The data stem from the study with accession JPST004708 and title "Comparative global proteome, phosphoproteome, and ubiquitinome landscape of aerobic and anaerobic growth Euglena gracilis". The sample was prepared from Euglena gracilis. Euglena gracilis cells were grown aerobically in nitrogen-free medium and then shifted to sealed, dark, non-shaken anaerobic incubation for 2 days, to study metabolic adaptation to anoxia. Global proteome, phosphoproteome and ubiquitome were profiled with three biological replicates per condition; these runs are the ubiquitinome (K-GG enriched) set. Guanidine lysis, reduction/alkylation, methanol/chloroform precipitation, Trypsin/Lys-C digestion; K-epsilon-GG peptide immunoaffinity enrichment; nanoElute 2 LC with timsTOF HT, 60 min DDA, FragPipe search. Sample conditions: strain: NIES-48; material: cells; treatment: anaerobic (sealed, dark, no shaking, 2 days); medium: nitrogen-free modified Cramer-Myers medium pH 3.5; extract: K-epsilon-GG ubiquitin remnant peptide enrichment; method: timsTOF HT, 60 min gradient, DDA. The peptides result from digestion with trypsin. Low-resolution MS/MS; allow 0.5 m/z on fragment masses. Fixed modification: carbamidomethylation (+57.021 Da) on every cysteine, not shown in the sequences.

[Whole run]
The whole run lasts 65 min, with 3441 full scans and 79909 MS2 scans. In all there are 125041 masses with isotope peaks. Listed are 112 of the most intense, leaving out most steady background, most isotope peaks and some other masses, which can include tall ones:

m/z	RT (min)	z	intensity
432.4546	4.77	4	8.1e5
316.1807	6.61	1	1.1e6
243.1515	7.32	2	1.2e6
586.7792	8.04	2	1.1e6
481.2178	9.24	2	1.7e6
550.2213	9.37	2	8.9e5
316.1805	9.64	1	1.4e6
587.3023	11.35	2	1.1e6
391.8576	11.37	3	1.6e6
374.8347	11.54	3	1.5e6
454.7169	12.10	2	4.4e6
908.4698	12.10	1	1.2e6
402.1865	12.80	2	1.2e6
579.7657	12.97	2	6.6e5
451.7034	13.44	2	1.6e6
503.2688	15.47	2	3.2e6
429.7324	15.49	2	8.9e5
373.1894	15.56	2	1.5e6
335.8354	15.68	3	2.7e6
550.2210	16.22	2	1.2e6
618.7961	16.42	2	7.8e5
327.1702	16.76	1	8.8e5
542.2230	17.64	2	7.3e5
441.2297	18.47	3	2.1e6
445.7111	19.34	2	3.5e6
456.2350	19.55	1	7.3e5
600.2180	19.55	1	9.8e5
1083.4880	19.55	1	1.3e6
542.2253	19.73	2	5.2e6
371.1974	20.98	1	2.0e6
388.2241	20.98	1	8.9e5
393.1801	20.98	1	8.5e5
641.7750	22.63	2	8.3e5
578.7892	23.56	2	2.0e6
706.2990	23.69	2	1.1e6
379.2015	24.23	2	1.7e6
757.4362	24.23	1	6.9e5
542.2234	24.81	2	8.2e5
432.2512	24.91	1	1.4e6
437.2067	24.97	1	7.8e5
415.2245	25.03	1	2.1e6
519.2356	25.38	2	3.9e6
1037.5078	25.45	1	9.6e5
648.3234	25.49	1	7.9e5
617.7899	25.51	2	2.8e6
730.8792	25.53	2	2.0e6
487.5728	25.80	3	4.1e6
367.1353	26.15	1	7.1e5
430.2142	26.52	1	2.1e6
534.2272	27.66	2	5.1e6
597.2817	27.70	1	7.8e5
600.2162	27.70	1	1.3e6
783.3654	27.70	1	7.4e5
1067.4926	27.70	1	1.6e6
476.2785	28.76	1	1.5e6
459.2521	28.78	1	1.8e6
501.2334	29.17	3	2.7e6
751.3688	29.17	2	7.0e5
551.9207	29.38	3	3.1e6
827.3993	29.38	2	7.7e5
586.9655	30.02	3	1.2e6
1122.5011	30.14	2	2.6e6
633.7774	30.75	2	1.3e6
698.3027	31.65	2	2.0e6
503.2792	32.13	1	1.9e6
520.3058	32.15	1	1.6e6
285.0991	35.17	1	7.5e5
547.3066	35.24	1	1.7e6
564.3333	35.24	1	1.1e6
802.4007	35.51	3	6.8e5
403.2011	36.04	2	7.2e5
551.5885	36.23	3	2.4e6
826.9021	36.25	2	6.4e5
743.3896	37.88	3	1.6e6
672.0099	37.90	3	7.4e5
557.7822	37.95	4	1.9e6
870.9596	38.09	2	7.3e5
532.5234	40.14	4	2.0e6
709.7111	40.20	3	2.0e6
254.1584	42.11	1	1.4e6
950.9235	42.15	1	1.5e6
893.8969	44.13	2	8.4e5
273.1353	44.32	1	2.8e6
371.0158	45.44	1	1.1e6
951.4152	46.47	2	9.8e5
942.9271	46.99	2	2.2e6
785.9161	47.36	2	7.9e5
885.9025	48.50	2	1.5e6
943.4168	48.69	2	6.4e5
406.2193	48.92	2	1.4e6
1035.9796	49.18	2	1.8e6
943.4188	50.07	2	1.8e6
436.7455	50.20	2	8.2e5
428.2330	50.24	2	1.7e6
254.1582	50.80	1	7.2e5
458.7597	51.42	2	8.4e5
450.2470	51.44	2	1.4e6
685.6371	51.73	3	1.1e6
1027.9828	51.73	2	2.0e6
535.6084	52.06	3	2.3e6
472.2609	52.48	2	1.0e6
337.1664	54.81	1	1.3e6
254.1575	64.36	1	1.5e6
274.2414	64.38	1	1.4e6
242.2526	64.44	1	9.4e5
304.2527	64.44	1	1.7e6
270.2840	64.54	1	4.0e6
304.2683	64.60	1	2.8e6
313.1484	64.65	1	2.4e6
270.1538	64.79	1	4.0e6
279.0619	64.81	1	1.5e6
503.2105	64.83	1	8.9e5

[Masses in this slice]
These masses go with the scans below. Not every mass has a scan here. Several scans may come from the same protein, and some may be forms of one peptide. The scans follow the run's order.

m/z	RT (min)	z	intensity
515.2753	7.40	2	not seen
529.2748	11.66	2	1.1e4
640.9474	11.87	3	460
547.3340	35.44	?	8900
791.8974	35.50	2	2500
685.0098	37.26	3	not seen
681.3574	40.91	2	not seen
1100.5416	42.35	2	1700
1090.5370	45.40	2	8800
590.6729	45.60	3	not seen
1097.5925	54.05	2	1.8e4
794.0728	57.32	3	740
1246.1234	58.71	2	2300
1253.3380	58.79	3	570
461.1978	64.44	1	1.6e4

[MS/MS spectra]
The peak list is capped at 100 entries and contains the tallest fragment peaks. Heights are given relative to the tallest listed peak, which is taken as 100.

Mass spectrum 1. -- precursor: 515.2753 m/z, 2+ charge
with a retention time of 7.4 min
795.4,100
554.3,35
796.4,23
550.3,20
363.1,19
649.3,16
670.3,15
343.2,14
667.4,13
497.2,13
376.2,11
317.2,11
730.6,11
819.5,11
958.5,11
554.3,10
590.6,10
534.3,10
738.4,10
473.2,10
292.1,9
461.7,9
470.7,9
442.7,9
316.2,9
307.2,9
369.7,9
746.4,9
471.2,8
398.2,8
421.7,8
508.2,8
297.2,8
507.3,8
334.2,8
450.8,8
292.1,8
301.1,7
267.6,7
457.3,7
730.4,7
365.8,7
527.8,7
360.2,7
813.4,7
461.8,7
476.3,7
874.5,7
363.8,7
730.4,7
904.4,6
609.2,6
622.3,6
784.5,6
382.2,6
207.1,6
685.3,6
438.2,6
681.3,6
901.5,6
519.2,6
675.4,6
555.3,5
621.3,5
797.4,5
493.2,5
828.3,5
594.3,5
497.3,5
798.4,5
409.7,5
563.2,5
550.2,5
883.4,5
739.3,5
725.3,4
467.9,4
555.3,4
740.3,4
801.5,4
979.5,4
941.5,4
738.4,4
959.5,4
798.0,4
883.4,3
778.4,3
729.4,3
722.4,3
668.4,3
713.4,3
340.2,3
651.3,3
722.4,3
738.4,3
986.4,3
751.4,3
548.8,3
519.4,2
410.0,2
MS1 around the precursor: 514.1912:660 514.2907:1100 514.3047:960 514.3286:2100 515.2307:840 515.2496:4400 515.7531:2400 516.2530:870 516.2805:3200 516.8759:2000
Annotation:
y3 +NVK 360.2
y4 +H 497.2
y5 +G 554.3
y6 +I 667.4
y7 +A 738.4
y7 2+ 369.7
y8 +G 795.4
y8 2+ 398.2
y9 +Y 958.5
b3 +AYG 292.1
b4 +A 363.1
b5 +I 476.3
b7 +GH 670.3
b9 +NV 883.4
y3-NH3 343.2
y6-H2O 649.3
y8-NH3 778.4
y9-NH3 941.5
a2 207.1
y6 13C 668.4
y8 13C 796.4
y9 13C 959.5
First choice: AYGAIGHNVK - confident

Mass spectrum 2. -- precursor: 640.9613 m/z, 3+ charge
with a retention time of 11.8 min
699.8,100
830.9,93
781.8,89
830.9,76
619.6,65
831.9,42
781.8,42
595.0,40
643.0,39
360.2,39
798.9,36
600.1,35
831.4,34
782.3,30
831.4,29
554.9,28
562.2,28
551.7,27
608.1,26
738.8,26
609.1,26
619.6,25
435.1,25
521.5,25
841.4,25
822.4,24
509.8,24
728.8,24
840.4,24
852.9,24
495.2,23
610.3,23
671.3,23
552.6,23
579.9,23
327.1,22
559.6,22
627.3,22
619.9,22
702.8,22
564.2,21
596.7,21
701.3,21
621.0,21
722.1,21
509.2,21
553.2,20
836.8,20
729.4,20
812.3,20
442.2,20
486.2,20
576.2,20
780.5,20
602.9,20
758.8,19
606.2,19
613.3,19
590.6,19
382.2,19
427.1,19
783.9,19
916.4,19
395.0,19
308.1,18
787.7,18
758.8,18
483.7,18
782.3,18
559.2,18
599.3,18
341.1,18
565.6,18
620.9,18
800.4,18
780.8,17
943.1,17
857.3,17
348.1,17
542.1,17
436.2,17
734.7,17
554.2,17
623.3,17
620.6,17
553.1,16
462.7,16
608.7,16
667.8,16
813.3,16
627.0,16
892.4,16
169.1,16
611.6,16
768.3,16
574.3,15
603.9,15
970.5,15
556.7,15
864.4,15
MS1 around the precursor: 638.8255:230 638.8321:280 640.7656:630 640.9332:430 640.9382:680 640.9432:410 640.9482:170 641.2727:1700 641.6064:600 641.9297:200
Annotation:
y8 970.5
y9 2+ +M(ox) 559.2
y11 2+ +SH 671.3
y12 2+ +G 699.8
y13 2+ +Y 781.8
y14 2+ +V 830.9
b3 +LM(ox)V 360.2
First choice: LM(ox)VYGSHM(ox)SHDLHYAK - fairly confident

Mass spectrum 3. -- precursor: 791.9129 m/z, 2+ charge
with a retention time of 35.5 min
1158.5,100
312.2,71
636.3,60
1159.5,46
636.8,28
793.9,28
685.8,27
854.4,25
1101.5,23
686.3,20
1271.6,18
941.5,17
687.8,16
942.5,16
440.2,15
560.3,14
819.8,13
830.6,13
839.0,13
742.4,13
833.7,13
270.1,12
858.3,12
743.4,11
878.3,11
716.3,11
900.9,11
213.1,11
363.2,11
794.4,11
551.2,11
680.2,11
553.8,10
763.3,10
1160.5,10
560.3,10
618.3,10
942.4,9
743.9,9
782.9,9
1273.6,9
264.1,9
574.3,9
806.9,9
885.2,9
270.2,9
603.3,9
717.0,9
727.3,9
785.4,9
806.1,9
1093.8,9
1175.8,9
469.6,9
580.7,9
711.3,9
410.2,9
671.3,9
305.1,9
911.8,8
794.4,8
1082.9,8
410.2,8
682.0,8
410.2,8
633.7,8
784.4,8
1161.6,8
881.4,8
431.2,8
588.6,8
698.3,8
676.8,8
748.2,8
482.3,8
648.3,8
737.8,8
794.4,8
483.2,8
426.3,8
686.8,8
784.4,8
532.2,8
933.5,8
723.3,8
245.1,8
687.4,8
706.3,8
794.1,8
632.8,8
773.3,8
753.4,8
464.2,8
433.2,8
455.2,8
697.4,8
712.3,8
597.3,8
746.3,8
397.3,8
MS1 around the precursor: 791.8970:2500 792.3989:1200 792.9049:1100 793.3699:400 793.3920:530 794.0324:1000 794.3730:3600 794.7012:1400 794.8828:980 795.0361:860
Annotation:
y3 +STR 363.2
y7 753.4
y8 +T 854.4
y9 +S 941.5
y10 +C 1101.5
y10 2+ 551.2
y11 +G 1158.5
y12 +I 1271.6
y12 2+ 636.3
y13 2+ +V 685.8
y14 2+ +L 742.4
b2 +VL 213.1
b3 +V 312.2
b5 +IG 482.3
b5-H2O 464.2
b7-H2O 711.3
a4 397.3
precursor-H2O 2+ 782.9
y9 13C 942.4
y11 13C 1159.5
First choice: VLVIGCSTGYGLSTR - confident

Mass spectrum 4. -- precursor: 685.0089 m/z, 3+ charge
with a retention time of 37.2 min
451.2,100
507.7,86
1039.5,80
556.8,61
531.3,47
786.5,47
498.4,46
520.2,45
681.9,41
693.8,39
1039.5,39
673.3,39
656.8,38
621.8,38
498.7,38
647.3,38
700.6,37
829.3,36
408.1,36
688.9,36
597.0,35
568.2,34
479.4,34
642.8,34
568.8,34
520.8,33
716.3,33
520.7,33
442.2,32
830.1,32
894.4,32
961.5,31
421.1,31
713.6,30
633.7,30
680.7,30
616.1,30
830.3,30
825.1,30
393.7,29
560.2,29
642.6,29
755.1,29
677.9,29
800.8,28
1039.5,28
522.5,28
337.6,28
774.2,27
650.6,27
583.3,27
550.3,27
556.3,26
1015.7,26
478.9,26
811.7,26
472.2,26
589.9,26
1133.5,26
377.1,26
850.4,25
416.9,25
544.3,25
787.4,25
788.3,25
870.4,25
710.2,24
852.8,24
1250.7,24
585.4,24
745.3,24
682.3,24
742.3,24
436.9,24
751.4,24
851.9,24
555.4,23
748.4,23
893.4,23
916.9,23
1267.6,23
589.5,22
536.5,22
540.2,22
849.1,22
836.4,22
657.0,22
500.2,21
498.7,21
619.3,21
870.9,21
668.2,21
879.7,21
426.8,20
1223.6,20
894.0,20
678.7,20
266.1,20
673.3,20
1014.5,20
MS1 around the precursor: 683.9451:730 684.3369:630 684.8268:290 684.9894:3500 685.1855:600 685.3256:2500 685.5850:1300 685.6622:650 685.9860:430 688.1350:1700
Annotation:
y6 742.3
y7 +S 829.3
y9 +PI 1039.5
y9 2+ 520.2
y11 +DL 1267.6
y16 2+ 894.4
b5 560.2
b6 +I 673.3
b7 +I 786.5
b7 2+ 393.7
b8 2+ +D 451.2
b9 +L 1014.5
b9 2+ 507.7
b10 2+ +P 556.8
b12 2+ +IS 656.8
b7 13C 787.4
First choice: EHGVHIIDLPISYETSDK - confident

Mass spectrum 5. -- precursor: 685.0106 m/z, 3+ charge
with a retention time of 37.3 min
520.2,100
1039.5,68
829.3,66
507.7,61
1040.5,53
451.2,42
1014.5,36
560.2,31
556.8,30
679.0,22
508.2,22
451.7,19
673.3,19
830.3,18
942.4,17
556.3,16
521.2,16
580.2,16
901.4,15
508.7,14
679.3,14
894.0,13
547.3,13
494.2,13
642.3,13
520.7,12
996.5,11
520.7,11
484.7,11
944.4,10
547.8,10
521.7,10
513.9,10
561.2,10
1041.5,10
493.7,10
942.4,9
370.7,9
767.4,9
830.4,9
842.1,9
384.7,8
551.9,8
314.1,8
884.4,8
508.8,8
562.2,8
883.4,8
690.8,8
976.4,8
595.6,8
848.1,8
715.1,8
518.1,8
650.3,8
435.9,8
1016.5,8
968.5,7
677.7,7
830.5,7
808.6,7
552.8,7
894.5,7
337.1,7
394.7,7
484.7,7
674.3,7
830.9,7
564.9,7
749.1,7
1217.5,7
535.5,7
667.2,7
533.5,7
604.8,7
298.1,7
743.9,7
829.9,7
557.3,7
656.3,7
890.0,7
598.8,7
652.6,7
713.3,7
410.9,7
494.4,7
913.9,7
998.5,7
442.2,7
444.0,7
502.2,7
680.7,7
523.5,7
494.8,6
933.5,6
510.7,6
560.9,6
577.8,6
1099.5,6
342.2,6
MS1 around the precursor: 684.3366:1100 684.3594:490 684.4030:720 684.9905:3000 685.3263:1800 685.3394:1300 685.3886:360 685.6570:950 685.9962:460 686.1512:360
Same precursor as scan 4 and at about the same time. Recurring here: that scan's b8 2+, b9, b9 2+, b10 2+, y7, y9, y9 2+ and y16 2+.
Annotation:
y7 829.3
y8 +I 942.4
y9 +P 1039.5
y9 2+ 520.2
y12 2+ +IDL 690.8
y16 2+ 894.0
y17 3+ +H 642.3
b5 560.2
b6 +I 673.3
b8 +ID 901.4
b8 2+ 451.2
b9 +L 1014.5
b9 2+ 507.7
b10 2+ +P 556.8
b8-H2O 883.4
b9-H2O 996.5
b10-H2O 2+ 547.3
precursor-H2O 3+ 679.0
b6 13C 674.3
y9 13C 1040.5
First choice: EHGVHIIDLPISYETSDK - fairly confident

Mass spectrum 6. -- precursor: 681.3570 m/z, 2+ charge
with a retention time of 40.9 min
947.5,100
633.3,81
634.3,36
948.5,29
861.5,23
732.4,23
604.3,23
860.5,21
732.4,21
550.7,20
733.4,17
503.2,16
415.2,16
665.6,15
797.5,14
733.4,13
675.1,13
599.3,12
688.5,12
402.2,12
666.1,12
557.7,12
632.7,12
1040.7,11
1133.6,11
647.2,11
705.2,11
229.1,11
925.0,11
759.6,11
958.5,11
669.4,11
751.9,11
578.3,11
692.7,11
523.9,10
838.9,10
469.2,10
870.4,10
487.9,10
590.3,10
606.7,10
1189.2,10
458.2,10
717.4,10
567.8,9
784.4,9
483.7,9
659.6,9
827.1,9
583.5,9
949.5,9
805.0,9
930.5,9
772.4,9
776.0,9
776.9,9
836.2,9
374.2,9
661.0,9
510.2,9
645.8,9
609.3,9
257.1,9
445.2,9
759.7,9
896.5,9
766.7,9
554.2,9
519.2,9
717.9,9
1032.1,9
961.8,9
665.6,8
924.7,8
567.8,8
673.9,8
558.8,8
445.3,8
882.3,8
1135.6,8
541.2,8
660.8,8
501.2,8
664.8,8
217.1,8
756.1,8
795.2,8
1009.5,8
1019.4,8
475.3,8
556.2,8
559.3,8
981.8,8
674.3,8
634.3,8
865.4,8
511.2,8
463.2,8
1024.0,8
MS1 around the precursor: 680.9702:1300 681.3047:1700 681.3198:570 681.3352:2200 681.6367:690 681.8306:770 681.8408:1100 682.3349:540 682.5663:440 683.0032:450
Annotation:
y3 +NLK 374.2
y4 +A 445.2
y6 +ST 633.3
y7 +V 732.4
y8 +Q 860.5
y9 +S 947.5
y10 +W 1133.6
b2 +DL 229.1
b3 +W 415.2
y9-NH3 930.5
y6 13C 634.3
y9 13C 948.5
First choice: DLWSQVSTANLK - confident

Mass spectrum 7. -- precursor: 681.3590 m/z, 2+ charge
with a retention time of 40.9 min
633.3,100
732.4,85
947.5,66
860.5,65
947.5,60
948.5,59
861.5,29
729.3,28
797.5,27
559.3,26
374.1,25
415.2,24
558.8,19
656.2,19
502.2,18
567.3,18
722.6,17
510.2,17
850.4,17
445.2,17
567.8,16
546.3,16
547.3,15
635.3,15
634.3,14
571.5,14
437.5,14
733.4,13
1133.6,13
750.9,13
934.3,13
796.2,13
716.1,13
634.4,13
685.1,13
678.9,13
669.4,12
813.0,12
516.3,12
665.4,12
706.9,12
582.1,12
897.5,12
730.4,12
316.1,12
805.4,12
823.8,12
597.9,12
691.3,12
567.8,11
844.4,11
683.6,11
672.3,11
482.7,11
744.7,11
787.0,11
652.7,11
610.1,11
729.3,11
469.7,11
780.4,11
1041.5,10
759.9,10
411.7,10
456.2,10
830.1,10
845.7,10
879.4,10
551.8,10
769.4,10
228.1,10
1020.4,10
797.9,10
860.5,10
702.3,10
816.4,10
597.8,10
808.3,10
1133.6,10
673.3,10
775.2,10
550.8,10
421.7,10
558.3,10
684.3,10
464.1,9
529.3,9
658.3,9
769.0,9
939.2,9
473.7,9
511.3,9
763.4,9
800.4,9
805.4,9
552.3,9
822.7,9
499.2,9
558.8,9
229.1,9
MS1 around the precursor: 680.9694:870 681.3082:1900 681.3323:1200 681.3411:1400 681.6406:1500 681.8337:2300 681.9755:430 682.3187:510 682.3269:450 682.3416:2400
Same precursor as scan 6 and at about the same time. Shared peaks include that scan's b3, y3, y4, y6, y7, y8, y9 and y10.
Annotation:
y3 +NLK 374.1
y4 +A 445.2
y5 +T 546.3
y6 +S 633.3
y7 +V 732.4
y8 +Q 860.5
y9 +S 947.5
y10 +W 1133.6
b2 +DL 229.1
b3 +W 415.2
b4 +S 502.2
b6 +QV 729.3
b7 +S 816.4
y5-NH3 529.3
precursor-H2O 2+ 672.3
y6 13C 634.3
b6 13C 730.4
y7 13C 733.4
y8 13C 861.5
First choice: DLWSQVSTANLK - confident

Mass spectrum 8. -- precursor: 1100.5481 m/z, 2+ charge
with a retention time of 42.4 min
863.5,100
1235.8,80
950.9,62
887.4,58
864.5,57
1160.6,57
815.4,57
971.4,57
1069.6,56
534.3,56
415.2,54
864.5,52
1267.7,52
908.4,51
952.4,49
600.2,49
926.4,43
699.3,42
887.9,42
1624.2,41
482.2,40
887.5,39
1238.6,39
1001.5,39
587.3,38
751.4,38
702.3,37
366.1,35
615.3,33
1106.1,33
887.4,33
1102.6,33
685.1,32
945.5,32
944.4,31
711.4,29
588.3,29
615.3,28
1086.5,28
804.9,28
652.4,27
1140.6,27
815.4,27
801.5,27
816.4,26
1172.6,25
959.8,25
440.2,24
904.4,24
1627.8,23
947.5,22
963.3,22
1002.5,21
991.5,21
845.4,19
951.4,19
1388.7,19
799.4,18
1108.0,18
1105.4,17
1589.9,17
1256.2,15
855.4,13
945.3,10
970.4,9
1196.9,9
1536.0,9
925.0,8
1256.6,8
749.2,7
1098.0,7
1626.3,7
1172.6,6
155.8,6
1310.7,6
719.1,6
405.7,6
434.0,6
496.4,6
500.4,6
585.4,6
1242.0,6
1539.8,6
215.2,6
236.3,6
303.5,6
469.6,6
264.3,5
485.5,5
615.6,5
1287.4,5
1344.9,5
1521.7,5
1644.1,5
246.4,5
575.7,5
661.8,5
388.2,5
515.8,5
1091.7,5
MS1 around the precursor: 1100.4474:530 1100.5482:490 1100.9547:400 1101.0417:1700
Annotation:
y2 +VK 246.4
y8 904.4
y9 +P 1001.5
y12 +PAS 1256.6
y18 2+ 950.9
b6 615.3
b7 +S 702.3
b8 +I 815.4
b9 +E 944.4
y19-H2O 2+ 991.5
b9-H2O 926.4
precursor-H2O 2+ 1091.7
b8 13C 816.4
b9 13C 945.3
y9 13C 1002.5
First choice: AEVTDVSIEPASPEEIADTVK - fairly confident

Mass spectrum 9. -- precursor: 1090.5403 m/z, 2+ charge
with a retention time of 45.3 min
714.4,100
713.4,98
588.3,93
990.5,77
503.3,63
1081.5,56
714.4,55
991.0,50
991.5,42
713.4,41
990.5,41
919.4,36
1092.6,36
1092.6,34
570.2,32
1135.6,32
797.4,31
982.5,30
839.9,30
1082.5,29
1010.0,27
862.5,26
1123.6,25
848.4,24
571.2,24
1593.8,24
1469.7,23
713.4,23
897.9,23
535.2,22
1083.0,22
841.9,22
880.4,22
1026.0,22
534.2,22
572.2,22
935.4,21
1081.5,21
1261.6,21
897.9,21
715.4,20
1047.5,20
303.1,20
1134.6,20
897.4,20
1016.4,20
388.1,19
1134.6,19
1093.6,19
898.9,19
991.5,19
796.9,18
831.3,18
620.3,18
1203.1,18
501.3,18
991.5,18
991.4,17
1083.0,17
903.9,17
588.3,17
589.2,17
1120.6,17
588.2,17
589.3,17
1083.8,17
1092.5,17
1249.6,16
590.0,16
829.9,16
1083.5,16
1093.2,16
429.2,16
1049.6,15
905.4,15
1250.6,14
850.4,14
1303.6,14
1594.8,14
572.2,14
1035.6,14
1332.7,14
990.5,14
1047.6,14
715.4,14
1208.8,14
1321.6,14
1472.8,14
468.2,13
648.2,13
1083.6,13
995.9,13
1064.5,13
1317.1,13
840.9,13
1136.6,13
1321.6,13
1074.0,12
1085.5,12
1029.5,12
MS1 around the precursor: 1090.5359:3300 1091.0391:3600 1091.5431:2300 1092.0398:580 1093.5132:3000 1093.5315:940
Annotation:
y2 +QR 303.1
y4 +TV 503.3
y6 +PL 713.4
y11 1261.6
y12 +A 1332.7
y14 2+ +PY 797.4
y16 2+ +NS 897.4
y17 2+ +W 990.5
b4 501.3
b5 +S 588.3
b7 +PY 848.4
b8 +A 919.4
b9 +Q 1047.5
b10 +S 1134.6
b11 +D 1249.6
b5-H2O 570.2
b7-NH3 831.3
b12-NH3 1303.6
b9-H2O or y9-NH3 1029.5
precursor-H2O 2+ 1081.5
y6 13C 714.4
b11 13C 1250.6
First choice: TVWNSPYAQSDAFPLTVQR - confident

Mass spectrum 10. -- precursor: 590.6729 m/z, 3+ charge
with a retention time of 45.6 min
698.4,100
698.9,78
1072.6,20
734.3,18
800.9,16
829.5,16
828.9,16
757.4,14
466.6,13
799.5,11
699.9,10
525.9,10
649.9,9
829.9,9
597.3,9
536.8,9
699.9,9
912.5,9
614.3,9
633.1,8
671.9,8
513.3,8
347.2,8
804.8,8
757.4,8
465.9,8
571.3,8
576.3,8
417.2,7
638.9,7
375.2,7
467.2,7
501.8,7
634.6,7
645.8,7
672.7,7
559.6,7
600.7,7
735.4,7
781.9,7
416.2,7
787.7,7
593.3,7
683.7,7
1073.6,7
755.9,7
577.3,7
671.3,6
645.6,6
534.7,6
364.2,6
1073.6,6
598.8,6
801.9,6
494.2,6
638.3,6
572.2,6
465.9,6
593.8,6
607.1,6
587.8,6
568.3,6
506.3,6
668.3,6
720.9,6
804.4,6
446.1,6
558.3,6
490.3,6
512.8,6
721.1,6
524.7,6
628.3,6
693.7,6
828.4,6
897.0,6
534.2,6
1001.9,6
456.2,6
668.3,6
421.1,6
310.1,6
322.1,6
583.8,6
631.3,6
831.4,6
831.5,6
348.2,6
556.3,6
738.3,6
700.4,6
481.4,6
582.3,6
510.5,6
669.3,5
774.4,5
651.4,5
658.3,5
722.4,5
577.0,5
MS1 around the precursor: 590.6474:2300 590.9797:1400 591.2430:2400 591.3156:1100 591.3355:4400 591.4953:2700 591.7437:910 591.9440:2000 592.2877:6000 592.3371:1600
Annotation:
y4 513.3
y7 +TGQ 799.5
y8 +I 912.5
y11 2+ +LIC 649.9
y12 2+ +P 698.9
y14 2+ +GF 800.9
y15 2+ +G 829.5
b4 375.2
a4 347.2
y9 2+ or b10 2+ 536.8
y6 or b7 698.4
y9 or b10 1072.6
First choice: LGGFPLICITGQKPIR - confident

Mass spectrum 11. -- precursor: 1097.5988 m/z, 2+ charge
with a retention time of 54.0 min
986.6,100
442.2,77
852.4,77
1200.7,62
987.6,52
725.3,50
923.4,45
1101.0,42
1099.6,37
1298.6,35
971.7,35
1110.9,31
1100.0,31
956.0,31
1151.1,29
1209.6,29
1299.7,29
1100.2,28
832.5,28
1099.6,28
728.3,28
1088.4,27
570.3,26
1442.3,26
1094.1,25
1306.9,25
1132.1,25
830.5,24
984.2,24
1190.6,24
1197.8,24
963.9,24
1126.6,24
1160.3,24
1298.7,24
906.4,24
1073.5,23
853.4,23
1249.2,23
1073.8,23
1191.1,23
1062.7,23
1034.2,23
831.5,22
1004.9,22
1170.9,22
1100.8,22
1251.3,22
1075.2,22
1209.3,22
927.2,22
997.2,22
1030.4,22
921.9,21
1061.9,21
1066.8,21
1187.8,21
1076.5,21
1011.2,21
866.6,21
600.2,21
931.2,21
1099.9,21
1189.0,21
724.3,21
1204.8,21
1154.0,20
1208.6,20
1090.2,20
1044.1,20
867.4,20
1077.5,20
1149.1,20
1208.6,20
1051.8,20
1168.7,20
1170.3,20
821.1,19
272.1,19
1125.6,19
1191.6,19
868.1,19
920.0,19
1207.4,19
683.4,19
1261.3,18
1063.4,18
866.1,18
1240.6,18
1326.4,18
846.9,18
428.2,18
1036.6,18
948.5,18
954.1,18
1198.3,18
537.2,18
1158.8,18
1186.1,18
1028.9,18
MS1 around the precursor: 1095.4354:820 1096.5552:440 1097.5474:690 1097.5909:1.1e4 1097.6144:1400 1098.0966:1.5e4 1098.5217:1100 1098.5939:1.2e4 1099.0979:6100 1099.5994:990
Annotation:
y4 442.2
y6 +AG 570.3
y7 +L 683.4
y8 +F 830.5
y10 +GV 986.6
y11 +L 1099.6
y12 +T 1200.7
b7 724.3
b8 +Q 852.4
b9 +A 923.4
b12 +ATL 1208.6
b9-NH3 906.4
b12-H2O 1190.6
b8 13C 853.4
y10 13C 987.6
First choice: ITAAFGYQAATLGVFLAGPPTK - confident

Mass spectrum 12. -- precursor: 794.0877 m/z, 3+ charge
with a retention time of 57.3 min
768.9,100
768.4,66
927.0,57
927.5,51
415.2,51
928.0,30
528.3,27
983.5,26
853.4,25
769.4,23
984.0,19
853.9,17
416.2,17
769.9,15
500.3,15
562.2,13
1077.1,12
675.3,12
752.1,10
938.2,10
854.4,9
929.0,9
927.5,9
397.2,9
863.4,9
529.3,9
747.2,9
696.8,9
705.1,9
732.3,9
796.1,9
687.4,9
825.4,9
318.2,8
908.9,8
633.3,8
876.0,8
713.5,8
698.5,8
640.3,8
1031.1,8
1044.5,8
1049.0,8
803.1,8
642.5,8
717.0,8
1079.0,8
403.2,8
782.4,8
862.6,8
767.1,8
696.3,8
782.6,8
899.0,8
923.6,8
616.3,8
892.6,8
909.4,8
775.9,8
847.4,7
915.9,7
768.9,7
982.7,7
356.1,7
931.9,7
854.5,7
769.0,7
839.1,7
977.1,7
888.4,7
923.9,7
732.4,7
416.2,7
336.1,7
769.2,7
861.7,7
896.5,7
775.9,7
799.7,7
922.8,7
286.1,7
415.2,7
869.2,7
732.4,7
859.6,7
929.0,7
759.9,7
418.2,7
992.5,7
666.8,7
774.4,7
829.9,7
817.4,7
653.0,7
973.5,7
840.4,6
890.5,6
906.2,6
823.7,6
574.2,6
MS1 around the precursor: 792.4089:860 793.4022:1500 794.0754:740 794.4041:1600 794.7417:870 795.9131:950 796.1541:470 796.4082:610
Annotation:
y4 418.2
y8 896.5
y10 2+ +NL 562.2
y14 2+ 768.9
y15 2+ +I 825.4
y16 2+ +G 853.4
y17 2+ +F 927.0
y18 2+ +I 983.5
y19 2+ +W 1077.1
b3 +IDW 415.2
b4 +I 528.3
b5 +F 675.3
b6 +G 732.3
b3-H2O 397.2
a4 or b9 2+ 500.3
b4 13C 529.3
First choice: IDWIFGIPGEENLDLLHSLAK - fairly confident

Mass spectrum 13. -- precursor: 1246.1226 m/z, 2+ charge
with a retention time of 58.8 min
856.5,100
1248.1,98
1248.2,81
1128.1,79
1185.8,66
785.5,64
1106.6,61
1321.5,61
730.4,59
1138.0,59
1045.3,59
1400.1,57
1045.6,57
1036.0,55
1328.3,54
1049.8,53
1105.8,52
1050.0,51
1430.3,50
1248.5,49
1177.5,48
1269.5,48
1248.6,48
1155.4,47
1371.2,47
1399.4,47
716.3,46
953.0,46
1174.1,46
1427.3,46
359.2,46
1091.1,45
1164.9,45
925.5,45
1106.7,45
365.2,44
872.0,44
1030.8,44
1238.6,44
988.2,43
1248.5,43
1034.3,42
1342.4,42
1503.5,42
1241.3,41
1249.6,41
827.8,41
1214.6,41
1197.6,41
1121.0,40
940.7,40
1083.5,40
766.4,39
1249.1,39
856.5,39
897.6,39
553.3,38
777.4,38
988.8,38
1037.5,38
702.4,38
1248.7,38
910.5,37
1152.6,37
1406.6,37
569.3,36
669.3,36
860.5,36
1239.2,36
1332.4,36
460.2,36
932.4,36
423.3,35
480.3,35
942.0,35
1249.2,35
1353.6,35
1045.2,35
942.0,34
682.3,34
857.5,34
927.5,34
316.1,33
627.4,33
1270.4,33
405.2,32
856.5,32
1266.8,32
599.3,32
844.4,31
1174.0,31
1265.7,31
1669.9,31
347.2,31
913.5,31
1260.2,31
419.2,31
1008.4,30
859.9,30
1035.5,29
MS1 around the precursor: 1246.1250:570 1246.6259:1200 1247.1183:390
Annotation: no assignments
First choice: none found

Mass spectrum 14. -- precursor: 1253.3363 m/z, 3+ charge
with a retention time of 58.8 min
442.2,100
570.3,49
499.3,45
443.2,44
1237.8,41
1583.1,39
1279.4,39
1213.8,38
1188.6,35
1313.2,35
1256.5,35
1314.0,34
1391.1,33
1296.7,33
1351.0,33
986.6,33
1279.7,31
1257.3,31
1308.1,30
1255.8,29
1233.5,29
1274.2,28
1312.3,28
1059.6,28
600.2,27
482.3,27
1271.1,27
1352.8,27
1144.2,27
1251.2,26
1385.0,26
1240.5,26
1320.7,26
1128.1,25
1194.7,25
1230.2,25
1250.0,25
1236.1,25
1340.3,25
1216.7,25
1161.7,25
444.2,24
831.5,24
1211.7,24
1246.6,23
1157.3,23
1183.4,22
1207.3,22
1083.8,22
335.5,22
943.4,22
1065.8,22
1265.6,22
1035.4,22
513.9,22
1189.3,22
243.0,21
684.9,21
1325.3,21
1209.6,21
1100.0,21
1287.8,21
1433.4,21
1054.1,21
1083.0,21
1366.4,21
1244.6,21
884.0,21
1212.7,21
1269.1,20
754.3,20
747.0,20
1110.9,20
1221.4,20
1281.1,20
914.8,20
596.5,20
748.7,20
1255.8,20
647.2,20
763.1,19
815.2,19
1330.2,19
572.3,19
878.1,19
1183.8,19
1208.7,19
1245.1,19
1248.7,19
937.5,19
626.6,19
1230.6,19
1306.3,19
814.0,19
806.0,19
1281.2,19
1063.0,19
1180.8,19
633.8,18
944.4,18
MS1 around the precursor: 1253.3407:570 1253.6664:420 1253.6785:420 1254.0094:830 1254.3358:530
Compared with scan 11, the neutral mass is about 1563.80 Da heavier. Shared peaks include that scan's y4, y6 and y10.
Annotation:
y4 442.2
y5 +G 499.3
y6 +A 570.3
y10 986.6
b5 482.3
b21 2+ 1063.0
b23 2+ +YQ 1208.7
b24 2+ +A 1244.6
b25 2+ +A 1279.4
b26 2+ +T 1330.2
b21-H2O 2+ 1054.1
First choice: VLVIGCSTGYGLSTRITAAFGYQAATLGVFLAGPPTK - fairly confident

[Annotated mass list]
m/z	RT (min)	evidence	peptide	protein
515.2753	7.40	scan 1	AYGAIGHNVK	2-ogdc
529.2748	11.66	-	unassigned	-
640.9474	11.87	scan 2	LM(ox)VYGSHM(ox)SHDLHYAK	Glutathione reductase (A0A7I8I5R5)
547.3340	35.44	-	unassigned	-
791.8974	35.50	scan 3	VLVIGCSTGYGLSTR	TER
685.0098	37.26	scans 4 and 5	EHGVHIIDLPISYETSDK	2-ogdc
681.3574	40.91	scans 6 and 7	DLWSQVSTANLK	TER
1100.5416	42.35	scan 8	AEVTDVSIEPASPEEIADTVK	TER
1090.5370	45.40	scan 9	TVWNSPYAQSDAFPLTVQR	2-ogdc
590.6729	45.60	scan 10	LGGFPLICITGQKPIR	2-ogdc
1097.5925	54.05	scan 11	ITAAFGYQAATLGVFLAGPPTK	TER
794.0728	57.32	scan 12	IDWIFGIPGEENLDLLHSLAK	2-ogdc
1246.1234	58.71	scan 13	unassigned	-
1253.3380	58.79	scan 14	VLVIGCSTGYGLSTRITAAFGYQAATLGVFLAGPPTK	TER
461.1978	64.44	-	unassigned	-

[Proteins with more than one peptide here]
- Scans 1, 4, 5, 9, 10 and 12: 5 peptides of 2-oxoglutarate decarboxylase (2-ogdc, A0A2Z5WHY1, Euglena gracilis). These scans cover residues 60-80, 138-153, 405-423, 555-564 and 579-596 of its 633 residues.
- Scans 3, 6, 7, 8, 11 and 14: 5 peptides of Trans-2-enoyl-CoA reductase (TER, Q5EU90, Euglena gracilis). These scans cover residues 186-222, 316-336 and 487-498 of its 539 residues.